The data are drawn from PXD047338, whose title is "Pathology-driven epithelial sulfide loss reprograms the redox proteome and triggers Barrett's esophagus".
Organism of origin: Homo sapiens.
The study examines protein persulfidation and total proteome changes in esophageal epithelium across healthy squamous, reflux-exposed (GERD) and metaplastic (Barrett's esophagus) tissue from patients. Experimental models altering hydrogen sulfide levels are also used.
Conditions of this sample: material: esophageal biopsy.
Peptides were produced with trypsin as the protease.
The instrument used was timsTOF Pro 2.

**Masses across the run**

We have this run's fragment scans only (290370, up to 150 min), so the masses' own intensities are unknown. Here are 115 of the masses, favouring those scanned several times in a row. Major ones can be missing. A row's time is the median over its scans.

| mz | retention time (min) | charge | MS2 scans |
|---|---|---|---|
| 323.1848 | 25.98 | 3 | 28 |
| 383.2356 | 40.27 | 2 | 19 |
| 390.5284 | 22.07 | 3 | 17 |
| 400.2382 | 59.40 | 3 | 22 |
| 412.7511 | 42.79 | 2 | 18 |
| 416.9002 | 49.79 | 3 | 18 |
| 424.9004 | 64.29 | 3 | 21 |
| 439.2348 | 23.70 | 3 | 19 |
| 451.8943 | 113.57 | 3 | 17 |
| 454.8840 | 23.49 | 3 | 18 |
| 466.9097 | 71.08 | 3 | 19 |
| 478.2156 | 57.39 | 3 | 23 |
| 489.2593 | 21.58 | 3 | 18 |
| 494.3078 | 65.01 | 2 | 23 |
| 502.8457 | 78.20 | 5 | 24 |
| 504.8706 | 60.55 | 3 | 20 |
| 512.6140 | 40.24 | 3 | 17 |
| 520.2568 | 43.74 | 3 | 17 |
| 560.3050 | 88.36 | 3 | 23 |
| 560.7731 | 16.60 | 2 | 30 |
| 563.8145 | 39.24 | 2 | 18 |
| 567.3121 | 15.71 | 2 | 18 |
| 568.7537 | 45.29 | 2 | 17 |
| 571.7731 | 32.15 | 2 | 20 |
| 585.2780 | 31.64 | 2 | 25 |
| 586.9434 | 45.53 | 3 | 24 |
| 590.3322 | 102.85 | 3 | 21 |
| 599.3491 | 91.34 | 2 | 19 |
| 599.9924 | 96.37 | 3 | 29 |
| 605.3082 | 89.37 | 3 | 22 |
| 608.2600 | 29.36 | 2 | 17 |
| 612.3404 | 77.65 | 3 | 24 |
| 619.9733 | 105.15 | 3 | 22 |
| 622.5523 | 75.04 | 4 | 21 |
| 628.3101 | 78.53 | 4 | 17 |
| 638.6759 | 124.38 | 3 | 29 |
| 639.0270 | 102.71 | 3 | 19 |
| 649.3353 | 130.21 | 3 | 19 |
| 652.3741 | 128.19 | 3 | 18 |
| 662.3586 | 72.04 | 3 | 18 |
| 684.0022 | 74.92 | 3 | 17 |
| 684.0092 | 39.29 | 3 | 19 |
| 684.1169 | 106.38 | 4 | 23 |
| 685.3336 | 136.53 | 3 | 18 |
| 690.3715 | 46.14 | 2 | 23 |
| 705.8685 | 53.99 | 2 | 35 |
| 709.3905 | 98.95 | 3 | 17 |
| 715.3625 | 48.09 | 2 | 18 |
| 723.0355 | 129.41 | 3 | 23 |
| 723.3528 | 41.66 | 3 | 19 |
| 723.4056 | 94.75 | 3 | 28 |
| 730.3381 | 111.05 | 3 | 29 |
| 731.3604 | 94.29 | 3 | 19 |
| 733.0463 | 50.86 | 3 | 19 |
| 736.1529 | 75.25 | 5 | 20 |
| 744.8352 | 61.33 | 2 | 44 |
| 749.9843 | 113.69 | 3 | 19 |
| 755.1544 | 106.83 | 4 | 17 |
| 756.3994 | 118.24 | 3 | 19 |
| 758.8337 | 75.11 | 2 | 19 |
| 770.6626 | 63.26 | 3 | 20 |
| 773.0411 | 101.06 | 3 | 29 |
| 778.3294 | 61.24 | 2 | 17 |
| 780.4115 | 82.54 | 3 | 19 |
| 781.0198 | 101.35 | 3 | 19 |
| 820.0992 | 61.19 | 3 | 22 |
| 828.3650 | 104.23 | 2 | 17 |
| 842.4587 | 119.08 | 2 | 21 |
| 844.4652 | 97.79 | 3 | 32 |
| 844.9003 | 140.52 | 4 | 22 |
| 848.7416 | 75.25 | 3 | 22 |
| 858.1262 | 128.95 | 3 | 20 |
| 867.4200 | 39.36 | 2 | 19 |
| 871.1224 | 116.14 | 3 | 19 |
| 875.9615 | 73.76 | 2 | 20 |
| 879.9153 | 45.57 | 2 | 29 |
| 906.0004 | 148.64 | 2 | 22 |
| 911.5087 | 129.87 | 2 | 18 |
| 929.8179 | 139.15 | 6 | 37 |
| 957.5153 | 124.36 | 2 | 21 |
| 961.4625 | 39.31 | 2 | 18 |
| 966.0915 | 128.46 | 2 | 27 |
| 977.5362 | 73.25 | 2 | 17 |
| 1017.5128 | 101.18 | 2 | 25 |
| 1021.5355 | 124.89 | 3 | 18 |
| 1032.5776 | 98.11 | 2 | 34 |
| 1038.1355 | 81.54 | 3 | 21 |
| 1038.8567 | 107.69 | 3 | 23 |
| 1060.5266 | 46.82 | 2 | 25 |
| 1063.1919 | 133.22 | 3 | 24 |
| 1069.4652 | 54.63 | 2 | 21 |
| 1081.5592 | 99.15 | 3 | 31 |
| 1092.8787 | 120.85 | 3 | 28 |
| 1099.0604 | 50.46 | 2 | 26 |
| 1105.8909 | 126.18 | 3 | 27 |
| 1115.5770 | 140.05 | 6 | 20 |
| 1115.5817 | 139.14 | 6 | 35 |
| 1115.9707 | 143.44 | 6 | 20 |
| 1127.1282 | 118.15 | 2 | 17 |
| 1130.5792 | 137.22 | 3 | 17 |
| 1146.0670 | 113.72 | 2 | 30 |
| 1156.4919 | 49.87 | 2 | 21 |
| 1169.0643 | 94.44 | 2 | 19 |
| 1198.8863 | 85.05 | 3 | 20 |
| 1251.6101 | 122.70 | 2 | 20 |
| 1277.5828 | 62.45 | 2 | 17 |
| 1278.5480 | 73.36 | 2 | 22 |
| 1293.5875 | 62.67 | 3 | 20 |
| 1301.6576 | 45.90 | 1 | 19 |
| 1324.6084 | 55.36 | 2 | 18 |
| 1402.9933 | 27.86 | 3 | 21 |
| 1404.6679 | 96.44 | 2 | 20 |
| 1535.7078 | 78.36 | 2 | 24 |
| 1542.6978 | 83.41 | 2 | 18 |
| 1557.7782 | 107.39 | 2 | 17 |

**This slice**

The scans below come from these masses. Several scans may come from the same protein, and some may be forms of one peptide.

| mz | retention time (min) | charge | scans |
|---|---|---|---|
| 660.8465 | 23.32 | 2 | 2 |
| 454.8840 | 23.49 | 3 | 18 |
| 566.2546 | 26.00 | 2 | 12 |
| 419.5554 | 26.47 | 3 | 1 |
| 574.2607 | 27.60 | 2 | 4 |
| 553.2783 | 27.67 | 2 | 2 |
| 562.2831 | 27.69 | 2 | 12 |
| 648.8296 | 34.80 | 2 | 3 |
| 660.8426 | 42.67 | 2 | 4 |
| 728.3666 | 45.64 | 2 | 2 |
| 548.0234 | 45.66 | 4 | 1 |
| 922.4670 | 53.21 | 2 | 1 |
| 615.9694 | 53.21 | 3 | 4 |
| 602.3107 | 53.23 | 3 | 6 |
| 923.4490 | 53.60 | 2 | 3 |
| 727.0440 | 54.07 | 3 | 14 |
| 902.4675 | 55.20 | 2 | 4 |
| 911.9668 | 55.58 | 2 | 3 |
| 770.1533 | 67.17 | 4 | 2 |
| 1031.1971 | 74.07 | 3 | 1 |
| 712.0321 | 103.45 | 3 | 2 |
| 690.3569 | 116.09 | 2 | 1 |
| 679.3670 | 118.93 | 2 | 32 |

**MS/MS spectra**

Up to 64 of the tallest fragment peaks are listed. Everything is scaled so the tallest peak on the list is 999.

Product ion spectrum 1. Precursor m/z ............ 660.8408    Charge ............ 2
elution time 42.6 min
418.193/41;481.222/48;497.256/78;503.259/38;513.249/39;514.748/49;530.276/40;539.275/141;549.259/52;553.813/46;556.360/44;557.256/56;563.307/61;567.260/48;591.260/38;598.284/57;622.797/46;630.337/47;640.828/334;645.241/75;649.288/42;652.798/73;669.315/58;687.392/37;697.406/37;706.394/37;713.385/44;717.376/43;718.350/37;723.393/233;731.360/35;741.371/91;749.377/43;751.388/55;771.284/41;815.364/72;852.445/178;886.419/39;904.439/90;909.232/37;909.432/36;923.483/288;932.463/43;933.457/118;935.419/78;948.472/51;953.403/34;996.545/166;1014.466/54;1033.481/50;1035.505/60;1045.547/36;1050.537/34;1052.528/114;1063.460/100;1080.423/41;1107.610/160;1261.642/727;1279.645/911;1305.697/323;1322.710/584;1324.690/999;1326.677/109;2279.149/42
What each peak is:
y_4: 539.275
b_6: 598.284
b_7: 669.315
y_6: 723.393
y_7: 852.445
y_8: 923.483
y_9-NH3: 1035.505
y_9: 1052.528
Peptide candidates: {"S[Dehydrated]KAEAEALYQTK": "35%", "something unlisted": "65%"}

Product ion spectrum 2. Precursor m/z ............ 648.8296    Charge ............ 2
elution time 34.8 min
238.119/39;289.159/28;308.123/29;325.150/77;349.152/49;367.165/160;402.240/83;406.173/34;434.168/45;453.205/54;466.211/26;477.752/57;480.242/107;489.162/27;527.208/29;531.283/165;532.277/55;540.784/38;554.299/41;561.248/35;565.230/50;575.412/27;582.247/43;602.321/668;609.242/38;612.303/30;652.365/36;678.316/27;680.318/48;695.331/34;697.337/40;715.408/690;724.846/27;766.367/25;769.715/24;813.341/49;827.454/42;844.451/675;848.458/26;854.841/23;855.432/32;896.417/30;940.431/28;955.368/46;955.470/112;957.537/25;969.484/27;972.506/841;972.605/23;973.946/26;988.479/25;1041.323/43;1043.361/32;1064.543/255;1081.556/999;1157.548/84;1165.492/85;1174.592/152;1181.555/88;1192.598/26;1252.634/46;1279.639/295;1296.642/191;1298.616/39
What each peak is: none made
Peptide candidates: none found

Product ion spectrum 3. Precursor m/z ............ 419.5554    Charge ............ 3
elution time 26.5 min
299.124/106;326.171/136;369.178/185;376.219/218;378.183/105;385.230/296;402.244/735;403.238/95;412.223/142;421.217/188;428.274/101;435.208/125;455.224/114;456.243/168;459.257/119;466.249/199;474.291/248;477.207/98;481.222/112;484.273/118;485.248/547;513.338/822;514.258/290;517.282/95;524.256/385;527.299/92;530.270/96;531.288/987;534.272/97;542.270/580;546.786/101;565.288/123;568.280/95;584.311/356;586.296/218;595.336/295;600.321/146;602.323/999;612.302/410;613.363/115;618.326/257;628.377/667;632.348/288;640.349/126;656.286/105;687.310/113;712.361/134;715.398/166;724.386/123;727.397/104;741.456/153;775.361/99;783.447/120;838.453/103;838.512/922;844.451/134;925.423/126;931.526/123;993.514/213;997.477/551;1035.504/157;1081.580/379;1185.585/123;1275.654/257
What each peak is:
y_3: 402.244
y_8^2: 466.249
y_4-NH3: 514.258
y_4: 531.288
y_5-H2O: 584.311
y_5: 602.323
y_6: 715.398
y_7: 844.451
Peptide candidates: {"NT[Dehydrated]KSEIAELNR": "60%", "NTKS[Dehydrated]EIAELNR": "25%", "something unlisted": "15%"}

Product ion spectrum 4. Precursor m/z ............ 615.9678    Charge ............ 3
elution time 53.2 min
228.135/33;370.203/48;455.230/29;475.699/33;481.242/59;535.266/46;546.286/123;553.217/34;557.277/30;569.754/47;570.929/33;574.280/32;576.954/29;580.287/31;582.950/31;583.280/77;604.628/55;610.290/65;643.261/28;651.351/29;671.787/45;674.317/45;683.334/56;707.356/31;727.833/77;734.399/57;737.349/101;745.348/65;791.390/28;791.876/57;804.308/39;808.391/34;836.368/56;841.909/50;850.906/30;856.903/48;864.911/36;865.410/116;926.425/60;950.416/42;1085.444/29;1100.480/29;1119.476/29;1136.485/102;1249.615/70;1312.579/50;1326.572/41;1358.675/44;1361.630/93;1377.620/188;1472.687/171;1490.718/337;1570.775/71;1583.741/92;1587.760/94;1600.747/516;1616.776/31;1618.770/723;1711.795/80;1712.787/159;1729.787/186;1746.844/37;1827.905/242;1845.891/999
What each peak is:
b_2: 228.135
y_8^2: 475.699
y_5: 546.286
y_15^3: 582.950
precursor-NH3^3: 610.290
y_6: 683.334
b_13-H2O^2: 727.833
y_13-NH3^2: 737.349
y_15-H2O^2: 864.911
y_15-NH3^2: 865.410
y_10-NH3: 1119.476
y_10: 1136.485
y_12: 1377.620
b_13: 1472.687
y_13: 1490.718
y_14-H2O: 1600.747
y_14: 1618.770
y_15-NH3: 1729.787
y_15: 1746.844
precursor: 1845.891
Peptide candidates: {"VQQLQISVDQHGDNLK, carrying an aluminium ion in place of three protons (+23.958 Da) at an undetermined site": "90%"}

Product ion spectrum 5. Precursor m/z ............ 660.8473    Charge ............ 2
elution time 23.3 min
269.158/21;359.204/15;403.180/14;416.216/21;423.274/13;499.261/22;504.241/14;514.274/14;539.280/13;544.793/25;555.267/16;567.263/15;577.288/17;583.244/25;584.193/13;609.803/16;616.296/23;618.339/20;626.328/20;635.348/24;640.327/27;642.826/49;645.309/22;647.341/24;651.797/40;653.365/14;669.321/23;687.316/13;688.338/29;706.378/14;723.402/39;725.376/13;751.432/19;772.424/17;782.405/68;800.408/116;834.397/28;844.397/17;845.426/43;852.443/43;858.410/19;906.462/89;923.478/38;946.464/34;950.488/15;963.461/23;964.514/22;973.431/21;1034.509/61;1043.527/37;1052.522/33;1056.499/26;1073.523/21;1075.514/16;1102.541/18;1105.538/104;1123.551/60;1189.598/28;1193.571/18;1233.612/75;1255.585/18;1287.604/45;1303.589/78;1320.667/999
What each peak is: none made
Peptide candidates: no reliable match

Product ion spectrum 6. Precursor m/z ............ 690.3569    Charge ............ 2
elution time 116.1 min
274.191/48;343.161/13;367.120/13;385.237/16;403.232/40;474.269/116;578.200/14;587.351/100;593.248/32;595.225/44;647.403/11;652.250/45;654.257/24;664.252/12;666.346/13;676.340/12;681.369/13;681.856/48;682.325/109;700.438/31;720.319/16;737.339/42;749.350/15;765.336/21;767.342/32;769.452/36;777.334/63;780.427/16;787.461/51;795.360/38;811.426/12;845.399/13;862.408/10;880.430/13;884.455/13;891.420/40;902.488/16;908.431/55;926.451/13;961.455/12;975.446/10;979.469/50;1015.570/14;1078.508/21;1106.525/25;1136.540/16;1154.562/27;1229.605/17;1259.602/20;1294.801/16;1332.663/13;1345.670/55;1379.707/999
What each peak is:
y_2: 274.191
b_3: 343.161
y_7-H2O^2: 385.237
y_3: 403.232
y_4: 474.269
y_5: 587.351
b_5: 593.248
precursor-H2O^2: 681.369
precursor-NH3^2: 681.856
y_6: 700.438
y_7-H2O: 769.452
y_7: 787.461
b_10: 1106.525
precursor: 1379.707
Peptide candidates: {"NLDLDSIIAEVR + a sodium ion in place of a proton (+21.982 Da) (site open)": "90%"}

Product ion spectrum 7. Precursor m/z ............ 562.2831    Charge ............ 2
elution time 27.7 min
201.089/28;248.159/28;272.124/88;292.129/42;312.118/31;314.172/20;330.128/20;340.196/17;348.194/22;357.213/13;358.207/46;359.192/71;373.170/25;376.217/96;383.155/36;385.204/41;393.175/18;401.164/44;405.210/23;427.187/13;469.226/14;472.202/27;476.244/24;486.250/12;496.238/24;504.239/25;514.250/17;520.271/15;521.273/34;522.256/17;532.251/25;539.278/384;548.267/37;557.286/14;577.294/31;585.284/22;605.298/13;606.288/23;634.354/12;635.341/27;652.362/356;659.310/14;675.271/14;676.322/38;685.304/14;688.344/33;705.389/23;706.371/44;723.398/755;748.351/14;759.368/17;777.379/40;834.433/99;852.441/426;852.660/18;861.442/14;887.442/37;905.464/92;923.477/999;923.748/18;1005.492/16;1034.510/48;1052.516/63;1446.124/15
What each peak is:
y_2: 248.159
b_3: 272.124
internal YQ: 292.129
internal EAE-H2O: 312.118
internal EAE: 330.128
y_3-H2O: 358.207
y_3-NH3: 359.192
a_4: 373.170
y_3: 376.217
b_4-H2O: 383.155
internal AEAL: 385.204
internal YQT: 393.175
b_4: 401.164
internal LYQ: 405.210
b_5: 472.202
internal ALYQ: 476.244
y_4-H2O: 521.273
y_4-NH3: 522.256
y_4: 539.278
a_6: 557.286
b_6: 585.284
y_5-H2O: 634.354
y_5-NH3: 635.341
y_5: 652.362
y_6-H2O: 705.389
y_6-NH3: 706.371
y_6: 723.398
b_7: 748.351
y_7-H2O: 834.433
y_7: 852.441
y_8-H2O: 905.464
y_8: 923.477
y_9-H2O: 1034.510
y_9: 1052.516
Peptide candidates: {"AEAEALYQTK": "99%"}

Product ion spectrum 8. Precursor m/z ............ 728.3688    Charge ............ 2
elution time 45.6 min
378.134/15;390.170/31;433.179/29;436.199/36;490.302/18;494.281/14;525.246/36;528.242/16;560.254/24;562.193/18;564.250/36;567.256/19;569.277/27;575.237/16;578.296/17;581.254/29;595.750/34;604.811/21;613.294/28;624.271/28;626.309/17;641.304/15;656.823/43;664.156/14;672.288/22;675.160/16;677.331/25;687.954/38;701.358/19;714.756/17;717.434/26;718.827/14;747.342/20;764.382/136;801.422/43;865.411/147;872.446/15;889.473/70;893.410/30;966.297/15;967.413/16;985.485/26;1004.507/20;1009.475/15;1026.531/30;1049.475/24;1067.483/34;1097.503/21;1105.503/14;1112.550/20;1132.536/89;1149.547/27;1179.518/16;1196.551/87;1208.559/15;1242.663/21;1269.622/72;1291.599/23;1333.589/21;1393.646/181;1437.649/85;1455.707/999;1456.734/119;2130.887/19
What each peak is:
y_4: 490.302
b_5: 567.256
y_10-NH3^2: 569.277
b_6: 624.271
y_11-H2O^2: 626.309
y_6: 717.434
y_8-NH3: 872.446
y_8: 889.473
y_9: 1026.531
b_11: 1208.559
y_11: 1269.622
b_12-H2O: 1291.599
Peptide candidates: {"SVDQHGDNLKNTK": "85%", "something unlisted": "15%"}

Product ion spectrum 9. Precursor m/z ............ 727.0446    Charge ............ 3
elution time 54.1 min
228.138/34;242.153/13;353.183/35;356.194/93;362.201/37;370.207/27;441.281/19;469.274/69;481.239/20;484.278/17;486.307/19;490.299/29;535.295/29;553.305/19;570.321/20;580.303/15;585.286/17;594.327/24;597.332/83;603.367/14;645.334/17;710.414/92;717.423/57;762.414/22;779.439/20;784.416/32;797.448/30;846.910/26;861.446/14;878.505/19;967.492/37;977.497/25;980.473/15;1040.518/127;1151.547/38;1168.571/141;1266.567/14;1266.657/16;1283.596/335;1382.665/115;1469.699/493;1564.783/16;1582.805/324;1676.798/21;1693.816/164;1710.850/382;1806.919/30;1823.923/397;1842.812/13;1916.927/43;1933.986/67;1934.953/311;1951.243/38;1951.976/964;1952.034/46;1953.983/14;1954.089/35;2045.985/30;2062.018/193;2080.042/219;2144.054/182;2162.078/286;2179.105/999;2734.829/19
What each peak is: none made
Peptide candidates: no reliable match

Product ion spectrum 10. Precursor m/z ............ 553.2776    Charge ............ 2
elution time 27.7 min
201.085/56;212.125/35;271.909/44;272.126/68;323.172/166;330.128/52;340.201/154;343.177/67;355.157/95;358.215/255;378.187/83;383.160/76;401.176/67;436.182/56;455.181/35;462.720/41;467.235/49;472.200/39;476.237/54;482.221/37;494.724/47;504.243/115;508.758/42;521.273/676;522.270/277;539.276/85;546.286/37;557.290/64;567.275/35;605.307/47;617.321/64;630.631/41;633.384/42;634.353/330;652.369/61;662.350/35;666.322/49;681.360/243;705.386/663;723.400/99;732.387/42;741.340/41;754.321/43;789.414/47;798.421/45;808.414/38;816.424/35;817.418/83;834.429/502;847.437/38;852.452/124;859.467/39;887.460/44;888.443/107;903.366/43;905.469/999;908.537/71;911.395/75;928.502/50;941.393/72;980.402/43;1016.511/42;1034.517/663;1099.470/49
Against scan 7, the neutral mass is about 18.01 Da lighter. Recurring here: scan 7's b_3 and b_5. Moved by the same mass: scan 7's y_3 to 358.215, y_4 to 521.273, y_5 to 634.353, y_6 to 705.386, y_7 to 834.429.
What each peak is:
b_2: 201.085
b_3: 272.126
internal EAE: 330.128
y_3-H2O: 340.201
y_3: 358.215
b_4-H2O: 383.160
b_5: 472.200
y_4-NH3: 504.243
y_9-H2O^2: 508.758
y_4: 521.273
b_6-H2O: 567.275
y_5-NH3: 617.321
y_5: 634.353
y_6: 705.386
y_7-H2O: 816.424
y_7-NH3: 817.418
y_7: 834.429
y_8-H2O: 887.460
y_8-NH3: 888.443
y_8: 905.469
y_9-H2O: 1016.511
y_9: 1034.517
Peptide candidates: {"AEAEALYQT[Dehydrated]K": "90%"}

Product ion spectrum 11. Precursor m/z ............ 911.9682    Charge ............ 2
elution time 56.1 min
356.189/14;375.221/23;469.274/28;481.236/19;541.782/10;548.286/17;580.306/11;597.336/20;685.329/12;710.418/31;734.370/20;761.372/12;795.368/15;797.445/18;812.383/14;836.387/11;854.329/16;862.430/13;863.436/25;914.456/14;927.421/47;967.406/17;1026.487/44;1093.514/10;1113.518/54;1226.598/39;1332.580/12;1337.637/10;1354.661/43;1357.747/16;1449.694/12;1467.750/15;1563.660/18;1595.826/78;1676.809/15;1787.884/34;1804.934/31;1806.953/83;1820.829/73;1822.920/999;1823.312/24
Against scan 4, this peptide measures about 22.96 Da lighter. Shifted by that mass: that scan's y_10 to 1113.518, y_12 to 1354.661, y_13 to 1467.750, y_14 to 1595.826.
What each peak is:
b_3: 356.189
y_3: 375.221
b_4: 469.274
b_5-NH3: 580.306
b_5: 597.336
b_6: 710.418
y_13^2: 734.370
y_7-NH3: 795.368
b_7: 797.445
y_7: 812.383
y_15^2: 862.430
y_8: 927.421
y_9: 1026.487
y_10: 1113.518
y_11: 1226.598
y_12-NH3: 1337.637
y_12: 1354.661
y_13: 1467.750
y_14: 1595.826
b_15: 1676.809
precursor: 1822.920
Peptide candidates: {"VQQLQISVDQHGDN[Deamidated]LK": "60%", "VQQLQISVDQ[Deamidated]HGDNLK": "25%", "something unlisted": "15%"}

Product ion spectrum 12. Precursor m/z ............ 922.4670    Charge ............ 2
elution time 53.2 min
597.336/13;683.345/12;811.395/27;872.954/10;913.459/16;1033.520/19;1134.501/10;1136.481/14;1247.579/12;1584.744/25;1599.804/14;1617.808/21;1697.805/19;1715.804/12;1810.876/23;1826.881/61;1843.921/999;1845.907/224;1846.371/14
What each peak is:
b_5: 597.336
y_6: 683.345
y_7: 811.395
precursor-H2O^2: 913.459
b_9: 1033.520
y_10: 1134.501
y_11: 1247.579
b_14: 1584.744
y_14-NH3: 1599.804
b_15: 1697.805
precursor: 1843.921
Peptide candidates: {"VQQLQISVDQHGDNLK plus a sodium ion in place of a proton (+21.982 Da), site not determined": "40%", "something unlisted": "60%"}

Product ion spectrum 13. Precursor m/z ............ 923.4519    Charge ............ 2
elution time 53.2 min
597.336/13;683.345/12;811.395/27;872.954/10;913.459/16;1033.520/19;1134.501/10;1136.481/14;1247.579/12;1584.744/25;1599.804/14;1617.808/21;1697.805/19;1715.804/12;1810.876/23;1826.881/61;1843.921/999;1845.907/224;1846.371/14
What each peak is:
b_5: 597.336
y_6: 683.345
y_7: 811.395
y_10: 1136.481
precursor: 1845.907
Peptide candidates: {"VQQLQISVDQHGDNLK, carrying an aluminium ion in place of three protons (+23.958 Da) at an undetermined site": "40%", "something unlisted": "60%"}

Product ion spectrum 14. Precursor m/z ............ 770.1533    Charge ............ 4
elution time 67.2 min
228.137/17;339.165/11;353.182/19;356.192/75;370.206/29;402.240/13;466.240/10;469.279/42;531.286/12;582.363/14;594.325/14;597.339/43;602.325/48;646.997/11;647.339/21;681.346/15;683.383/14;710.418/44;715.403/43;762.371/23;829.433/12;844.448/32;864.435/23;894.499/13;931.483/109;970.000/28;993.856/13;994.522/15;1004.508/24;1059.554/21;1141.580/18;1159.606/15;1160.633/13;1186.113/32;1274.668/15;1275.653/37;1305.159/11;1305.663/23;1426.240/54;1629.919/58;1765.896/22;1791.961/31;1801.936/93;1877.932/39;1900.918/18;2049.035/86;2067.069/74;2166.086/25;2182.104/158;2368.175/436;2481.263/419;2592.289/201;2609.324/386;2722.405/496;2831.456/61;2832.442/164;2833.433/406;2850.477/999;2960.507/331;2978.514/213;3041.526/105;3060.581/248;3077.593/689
Relative to scan 4, this peptide measures about 1231.70 Da heavier. Recurring here: scan 4's b_2. Moved by the same mass: that scan's y_10 to 2368.175 (y_21 here), y_12 to 2609.324 (y_23 here), y_13 to 2722.405 (y_24 here), y_14 to 2850.477 (y_25 here), y_15 to 2978.514 (y_26 here).
What each peak is:
b_2: 228.137
b_3-NH3: 339.165
b_3: 356.192
internal QQL: 370.206
y_3: 402.240
y_8^2: 466.240
b_4: 469.279
y_4: 531.286
b_5: 597.339
y_5: 602.325
y_17^3: 646.997
b_6: 710.418
y_6: 715.403
y_7: 844.448
y_15-NH3^2: 864.435
y_8: 931.483
y_17^2: 970.000
b_9-NH3: 994.522
y_10: 1160.633
y_11: 1274.668
y_23^2: 1305.159
y_23^2 13C: 1305.663
y_16: 1801.936
b_17-NH3: 1900.918
y_18-H2O: 2049.035
y_18: 2067.069
y_19: 2182.104
y_21: 2368.175
y_22: 2481.263
y_23-NH3: 2592.289
y_23: 2609.324
y_24: 2722.405
y_25-H2O: 2832.442
y_25-NH3: 2833.433
y_25: 2850.477
y_26-H2O: 2960.507
y_26: 2978.514
precursor: 3077.593
Peptide candidates: {"VQQLQISVDQHGDNLKNTKSEIAELNR": "99%"}

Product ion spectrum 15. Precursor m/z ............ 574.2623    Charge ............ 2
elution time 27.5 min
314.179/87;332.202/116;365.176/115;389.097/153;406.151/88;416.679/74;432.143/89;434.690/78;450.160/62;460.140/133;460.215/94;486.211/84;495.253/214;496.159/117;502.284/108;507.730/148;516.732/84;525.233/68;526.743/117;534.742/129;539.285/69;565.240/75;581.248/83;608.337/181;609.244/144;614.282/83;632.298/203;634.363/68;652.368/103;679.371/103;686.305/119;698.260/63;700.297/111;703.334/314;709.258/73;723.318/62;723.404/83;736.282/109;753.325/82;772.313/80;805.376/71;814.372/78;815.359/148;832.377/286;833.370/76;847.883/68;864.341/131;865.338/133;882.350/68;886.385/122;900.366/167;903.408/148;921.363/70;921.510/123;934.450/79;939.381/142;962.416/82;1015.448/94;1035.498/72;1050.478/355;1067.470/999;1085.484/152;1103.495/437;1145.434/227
What each peak is:
b_5: 496.159
y_4: 539.285
a_6: 581.248
b_6: 609.244
y_5-H2O: 634.363
y_5: 652.368
y_6: 723.404
b_7: 772.313
b_8-H2O: 882.350
b_8: 900.366
Peptide candidates: {"AEAEALYQTK + an aluminium ion in place of three protons (+23.958 Da) (site open)": "40%", "something unlisted": "60%"}

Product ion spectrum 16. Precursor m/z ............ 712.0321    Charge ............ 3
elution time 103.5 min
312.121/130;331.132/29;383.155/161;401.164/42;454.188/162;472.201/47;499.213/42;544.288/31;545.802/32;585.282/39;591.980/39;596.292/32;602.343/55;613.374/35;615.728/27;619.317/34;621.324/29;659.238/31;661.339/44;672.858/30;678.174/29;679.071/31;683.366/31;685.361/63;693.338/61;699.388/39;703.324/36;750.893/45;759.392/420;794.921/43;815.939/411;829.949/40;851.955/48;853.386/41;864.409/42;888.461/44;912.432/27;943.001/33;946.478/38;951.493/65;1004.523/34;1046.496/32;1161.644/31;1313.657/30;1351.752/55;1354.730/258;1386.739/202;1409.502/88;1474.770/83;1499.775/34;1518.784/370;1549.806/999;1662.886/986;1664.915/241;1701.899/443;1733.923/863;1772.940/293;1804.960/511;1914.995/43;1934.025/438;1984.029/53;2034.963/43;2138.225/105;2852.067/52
Against scan 7, the neutral mass is about 1010.52 Da heavier. Shared peaks include that scan's b_4, b_5 and b_6. Shifted by that mass: that scan's y_3 to 1386.739 (y_12 here), y_4 to 1549.806 (y_13 here), y_5 to 1662.886 (y_14 here), y_6 to 1733.923 (y_15 here), y_8 to 1934.025 (y_17 here).
What each peak is:
b_4-H2O: 383.155
b_4: 401.164
b_5-H2O: 454.188
b_5: 472.201
b_6: 585.282
y_11-NH3^2: 621.324
y_12-NH3^2: 685.361
b_17^2: 951.493
y_12: 1386.739
y_13: 1549.806
y_14: 1662.886
y_15: 1733.923
y_17: 1934.025
b_18-NH3: 1984.029
Peptide candidates: {"AEAEALYQTKVQQLQISVD": "90%"}

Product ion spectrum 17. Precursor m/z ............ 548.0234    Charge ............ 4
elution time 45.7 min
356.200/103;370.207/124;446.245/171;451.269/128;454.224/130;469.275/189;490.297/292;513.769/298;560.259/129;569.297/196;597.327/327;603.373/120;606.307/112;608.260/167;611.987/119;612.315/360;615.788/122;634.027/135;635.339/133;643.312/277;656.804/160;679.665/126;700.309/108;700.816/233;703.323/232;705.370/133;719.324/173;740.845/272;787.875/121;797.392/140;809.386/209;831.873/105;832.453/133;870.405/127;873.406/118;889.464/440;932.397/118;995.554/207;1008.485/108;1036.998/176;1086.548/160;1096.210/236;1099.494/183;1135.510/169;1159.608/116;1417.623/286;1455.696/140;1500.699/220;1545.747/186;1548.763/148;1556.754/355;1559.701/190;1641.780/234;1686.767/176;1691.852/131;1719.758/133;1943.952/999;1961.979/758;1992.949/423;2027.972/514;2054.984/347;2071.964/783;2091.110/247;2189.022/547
What each peak is:
internal QQL: 370.207
b_4-H2O: 451.269
b_4: 469.275
y_4: 490.297
y_9^2: 513.769
y_10-NH3^2: 569.297
b_5: 597.327
y_5: 603.373
y_14-H2O^2: 787.875
y_7: 832.453
y_8: 889.464
y_18-NH3^2: 1036.998
y_17-H2O: 1943.952
y_17: 1961.979
Peptide candidates: {"VQQLQISVDQHGDNLKNTK with an aluminium ion in place of three protons (+23.958 Da); the site is not settled": "40%", "something unlisted": "60%"}

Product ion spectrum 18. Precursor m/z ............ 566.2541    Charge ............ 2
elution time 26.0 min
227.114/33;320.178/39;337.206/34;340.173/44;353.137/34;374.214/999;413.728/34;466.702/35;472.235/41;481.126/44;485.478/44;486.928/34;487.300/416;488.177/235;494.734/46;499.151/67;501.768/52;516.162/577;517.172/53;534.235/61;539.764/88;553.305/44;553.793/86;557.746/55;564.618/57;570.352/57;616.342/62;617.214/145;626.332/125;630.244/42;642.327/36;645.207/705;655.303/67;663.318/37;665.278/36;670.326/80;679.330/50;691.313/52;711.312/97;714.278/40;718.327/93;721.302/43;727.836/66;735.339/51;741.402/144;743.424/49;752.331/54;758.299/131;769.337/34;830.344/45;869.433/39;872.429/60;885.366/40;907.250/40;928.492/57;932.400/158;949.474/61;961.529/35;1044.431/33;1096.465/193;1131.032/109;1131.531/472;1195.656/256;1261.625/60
What each peak is:
y_3: 374.214
y_7^2: 466.702
y_4: 487.300
b_4: 516.162
precursor-NH3^2: 557.746
y_5: 616.342
a_5: 617.214
b_5: 645.207
b_6: 758.299
y_6: 769.337
y_7: 932.400
Peptide candidates: {"AQYEEIAQR and an aluminium ion in place of three protons (+23.958 Da), position not fixed by the fragments": "90%"}

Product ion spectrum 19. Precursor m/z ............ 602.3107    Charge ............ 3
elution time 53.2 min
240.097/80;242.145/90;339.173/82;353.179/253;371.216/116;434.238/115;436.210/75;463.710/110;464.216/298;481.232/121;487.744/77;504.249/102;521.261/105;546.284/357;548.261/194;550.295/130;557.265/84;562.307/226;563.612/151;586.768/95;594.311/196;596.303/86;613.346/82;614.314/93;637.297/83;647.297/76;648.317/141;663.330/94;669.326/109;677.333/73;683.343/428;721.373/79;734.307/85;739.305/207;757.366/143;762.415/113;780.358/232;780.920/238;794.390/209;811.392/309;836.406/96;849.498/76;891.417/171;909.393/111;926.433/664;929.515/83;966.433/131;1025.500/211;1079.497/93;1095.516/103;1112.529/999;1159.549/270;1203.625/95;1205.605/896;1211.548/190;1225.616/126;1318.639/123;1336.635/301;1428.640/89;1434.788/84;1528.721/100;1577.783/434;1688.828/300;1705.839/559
What each peak is:
internal Q[Ammonia-loss]Q: 240.097
b_3: 339.173
internal Q[Ammonia-loss]QL: 353.179
b_4-H2O: 434.238
y_9-H2O^2: 504.249
y_5: 546.284
y_10-NH3^2: 548.261
b_5-H2O: 562.307
precursor-H2O^3: 596.303
y_12^2: 677.333
y_6: 683.343
b_7-H2O: 762.415
y_7-NH3: 794.390
y_7: 811.392
y_8-NH3: 909.393
y_8: 926.433
y_9: 1025.500
y_10-NH3: 1095.516
y_10: 1112.529
y_11: 1225.616
y_12-NH3: 1336.635
b_14-NH3: 1528.721
y_14-NH3: 1577.783
y_15-NH3: 1688.828
y_15: 1705.839
Peptide candidates: {"VQ[Ammonia-loss]QLQISVDQHGDNLK": "45%", "VQQ[Ammonia-loss]LQISVDQHGDNLK": "25%", "something unlisted": "30%"}

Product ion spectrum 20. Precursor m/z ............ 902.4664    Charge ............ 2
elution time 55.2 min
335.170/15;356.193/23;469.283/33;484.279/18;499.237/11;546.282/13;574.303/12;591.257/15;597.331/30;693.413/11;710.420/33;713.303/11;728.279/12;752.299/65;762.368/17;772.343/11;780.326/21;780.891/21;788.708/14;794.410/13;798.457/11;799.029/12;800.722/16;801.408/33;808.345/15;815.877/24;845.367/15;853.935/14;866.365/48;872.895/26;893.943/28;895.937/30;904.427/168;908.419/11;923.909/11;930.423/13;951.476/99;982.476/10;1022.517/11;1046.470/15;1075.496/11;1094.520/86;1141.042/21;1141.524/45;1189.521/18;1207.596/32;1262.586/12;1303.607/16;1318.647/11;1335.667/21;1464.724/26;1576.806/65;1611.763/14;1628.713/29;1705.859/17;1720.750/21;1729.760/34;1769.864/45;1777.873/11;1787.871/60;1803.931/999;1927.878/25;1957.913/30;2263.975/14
What each peak is:
b_3: 356.193
b_4: 469.283
y_5: 546.282
b_5: 597.331
b_6: 710.420
precursor-NH3^2: 893.943
y_8: 908.419
y_10: 1094.520
y_11: 1207.596
y_12-NH3: 1318.647
y_12: 1335.667
y_14: 1576.806
precursor: 1803.931
Peptide candidates: {"VQQLQISVD[Dehydrated]QHGDNLK": "25%", "VQQLQIS[Dehydrated]VDQHGDNLK": "5%", "something unlisted": "70%"}

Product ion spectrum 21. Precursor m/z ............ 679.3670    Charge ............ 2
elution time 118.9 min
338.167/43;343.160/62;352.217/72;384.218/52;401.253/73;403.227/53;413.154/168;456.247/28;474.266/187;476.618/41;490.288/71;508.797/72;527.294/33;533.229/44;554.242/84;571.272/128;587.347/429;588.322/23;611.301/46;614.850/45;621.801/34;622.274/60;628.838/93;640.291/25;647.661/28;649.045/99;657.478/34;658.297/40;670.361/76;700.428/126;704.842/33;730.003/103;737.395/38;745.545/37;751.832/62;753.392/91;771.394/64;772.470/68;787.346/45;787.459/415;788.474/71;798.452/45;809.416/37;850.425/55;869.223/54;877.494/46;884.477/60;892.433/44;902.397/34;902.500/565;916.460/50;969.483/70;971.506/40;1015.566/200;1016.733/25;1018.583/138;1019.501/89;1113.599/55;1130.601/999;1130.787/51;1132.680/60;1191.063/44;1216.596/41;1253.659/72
Compared with scan 6, the neutral mass is about 21.98 Da lighter. The peaks in common include that scan's b_3, y_3, y_4, y_5, y_6 and y_7. Moved by the same mass: scan 6's b_5 to 571.272.
What each peak is:
b_3: 343.160
y_3: 403.227
b_4: 456.247
y_4: 474.266
b_5-NH3: 554.242
b_5: 571.272
y_5: 587.347
b_6-H2O: 640.291
b_6: 658.297
precursor-H2O^2: 670.361
y_6: 700.428
b_7-H2O: 753.392
b_7: 771.394
y_7: 787.459
b_8: 884.477
y_8: 902.500
y_9: 1015.566
y_10-NH3: 1113.599
y_10: 1130.601
Peptide candidates: {"NLDLDSIIAEVR": "99%"}

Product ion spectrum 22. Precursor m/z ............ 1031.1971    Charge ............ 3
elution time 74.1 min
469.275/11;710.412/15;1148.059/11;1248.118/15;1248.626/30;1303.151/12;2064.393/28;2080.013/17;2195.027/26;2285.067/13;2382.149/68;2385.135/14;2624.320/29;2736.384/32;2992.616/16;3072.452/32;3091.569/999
What each peak is: none made
Peptide candidates: no reliable match

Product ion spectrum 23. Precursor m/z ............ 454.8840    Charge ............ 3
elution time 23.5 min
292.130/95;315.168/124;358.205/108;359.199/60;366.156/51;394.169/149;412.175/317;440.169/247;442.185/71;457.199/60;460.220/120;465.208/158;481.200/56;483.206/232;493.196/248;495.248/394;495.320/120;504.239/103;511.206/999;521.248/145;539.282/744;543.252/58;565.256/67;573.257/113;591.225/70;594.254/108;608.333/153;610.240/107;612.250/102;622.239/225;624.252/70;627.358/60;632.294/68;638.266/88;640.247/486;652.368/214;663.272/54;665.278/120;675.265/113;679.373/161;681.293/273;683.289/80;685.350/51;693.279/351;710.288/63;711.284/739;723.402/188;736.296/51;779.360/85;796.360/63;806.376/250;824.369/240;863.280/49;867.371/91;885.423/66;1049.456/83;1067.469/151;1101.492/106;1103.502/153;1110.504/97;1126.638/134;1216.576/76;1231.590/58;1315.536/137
What each peak is:
internal YQ: 292.130
y_3-H2O: 358.205
a_4: 412.175
b_4: 440.169
b_5-H2O: 493.196
b_5: 511.206
y_4: 539.282
y_10-H2O^2: 565.256
a_6: 612.250
b_6-H2O: 622.239
b_6: 640.247
y_5: 652.368
a_7: 683.289
b_7-H2O: 693.279
b_7: 711.284
y_6: 723.402
b_8: 824.369
Peptide candidates: {"SKAEAEALYQTK with an aluminium ion in place of three protons (+23.958 Da); the site is not settled": "40%", "something unlisted": "60%"}

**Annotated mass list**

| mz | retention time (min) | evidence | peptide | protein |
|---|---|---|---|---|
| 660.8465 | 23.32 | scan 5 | unlabelled | - |
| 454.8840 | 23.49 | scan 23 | SKAEAEALYQTK with an aluminium ion in place of three protons (+23.958 Da) (unlocalised) (only a guess) | KRT4 (or a close relative), a contaminant, if the peptide is right |
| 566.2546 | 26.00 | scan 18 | AQYEEIAQR with an aluminium ion in place of three protons (+23.958 Da); the site is not settled | KRT4 (or a close relative), a contaminant |
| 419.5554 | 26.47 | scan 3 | NT[Dehydrated]KSEIAELNR (site uncertain) | KRT4 (or a close relative), a contaminant |
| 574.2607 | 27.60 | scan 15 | AEAEALYQTK with an aluminium ion in place of three protons (+23.958 Da); the site is not settled (only a guess) | KRT4 (or a close relative), a contaminant, if the peptide is right |
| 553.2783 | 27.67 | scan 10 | AEAEALYQT[Dehydrated]K | KRT4 (or a close relative), a contaminant |
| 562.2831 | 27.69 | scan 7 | AEAEALYQTK | KRT4 (or a close relative), a contaminant |
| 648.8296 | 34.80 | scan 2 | unlabelled | - |
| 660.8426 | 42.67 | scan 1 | S[Dehydrated]KAEAEALYQTK (only a guess) | KRT4 (or a close relative), a contaminant, if the peptide is right |
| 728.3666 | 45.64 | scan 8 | SVDQHGDNLKNTK | KRT4 (or a close relative), a contaminant |
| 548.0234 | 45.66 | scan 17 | VQQLQISVDQHGDNLKNTK + an aluminium ion in place of three protons (+23.958 Da) (site open) (only a guess) | KRT4 (or a close relative), a contaminant, if the peptide is right |
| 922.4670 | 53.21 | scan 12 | VQQLQISVDQHGDNLK + a sodium ion in place of a proton (+21.982 Da) (site open) (only a guess) | KRT4 (or a close relative), a contaminant, if the peptide is right |
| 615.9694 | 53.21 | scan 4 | VQQLQISVDQHGDNLK with an aluminium ion in place of three protons (+23.958 Da) (unlocalised) | KRT4 (or a close relative), a contaminant |
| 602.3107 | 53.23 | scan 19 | VQ[Ammonia-loss]QLQISVDQHGDNLK (only a guess) | KRT4 (or a close relative), a contaminant, if the peptide is right |
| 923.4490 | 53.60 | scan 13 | VQQLQISVDQHGDNLK, carrying an aluminium ion in place of three protons (+23.958 Da) at an undetermined site (only a guess) | KRT4 (or a close relative), a contaminant, if the peptide is right |
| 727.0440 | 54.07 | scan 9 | unlabelled | - |
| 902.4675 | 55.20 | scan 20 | VQQLQISVD[Dehydrated]QHGDNLK (only a guess) | KRT4 (or a close relative), a contaminant, if the peptide is right |
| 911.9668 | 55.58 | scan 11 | VQQLQISVDQHGDN[Deamidated]LK (site uncertain) | KRT4 (or a close relative), a contaminant |
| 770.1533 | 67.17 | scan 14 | VQQLQISVDQHGDNLKNTKSEIAELNR | KRT4 (or a close relative), a contaminant |
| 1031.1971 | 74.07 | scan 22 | unlabelled | - |
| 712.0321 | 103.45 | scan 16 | AEAEALYQTKVQQLQISVD | KRT4 (or a close relative), a contaminant |
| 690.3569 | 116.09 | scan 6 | NLDLDSIIAEVR, carrying a sodium ion in place of a proton (+21.982 Da) at an undetermined site | KRT4 (or a close relative), a contaminant |
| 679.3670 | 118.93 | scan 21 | NLDLDSIIAEVR | KRT4 (or a close relative), a contaminant |

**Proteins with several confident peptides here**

- Scans 3, 4, 6, 7, 8, 10, 11, 14, 16, 18 and 21: 8 peptides of Keratin, type II cytoskeletal 4 (KRT4, P19013), a common contaminant. These scans cover residues 301-321 and 324-360 of its 520 residues. 3 of the peptides could also come from a close relative. Scans 1, 12, 13, 15, 17, 19, 20 and 23 may belong here too.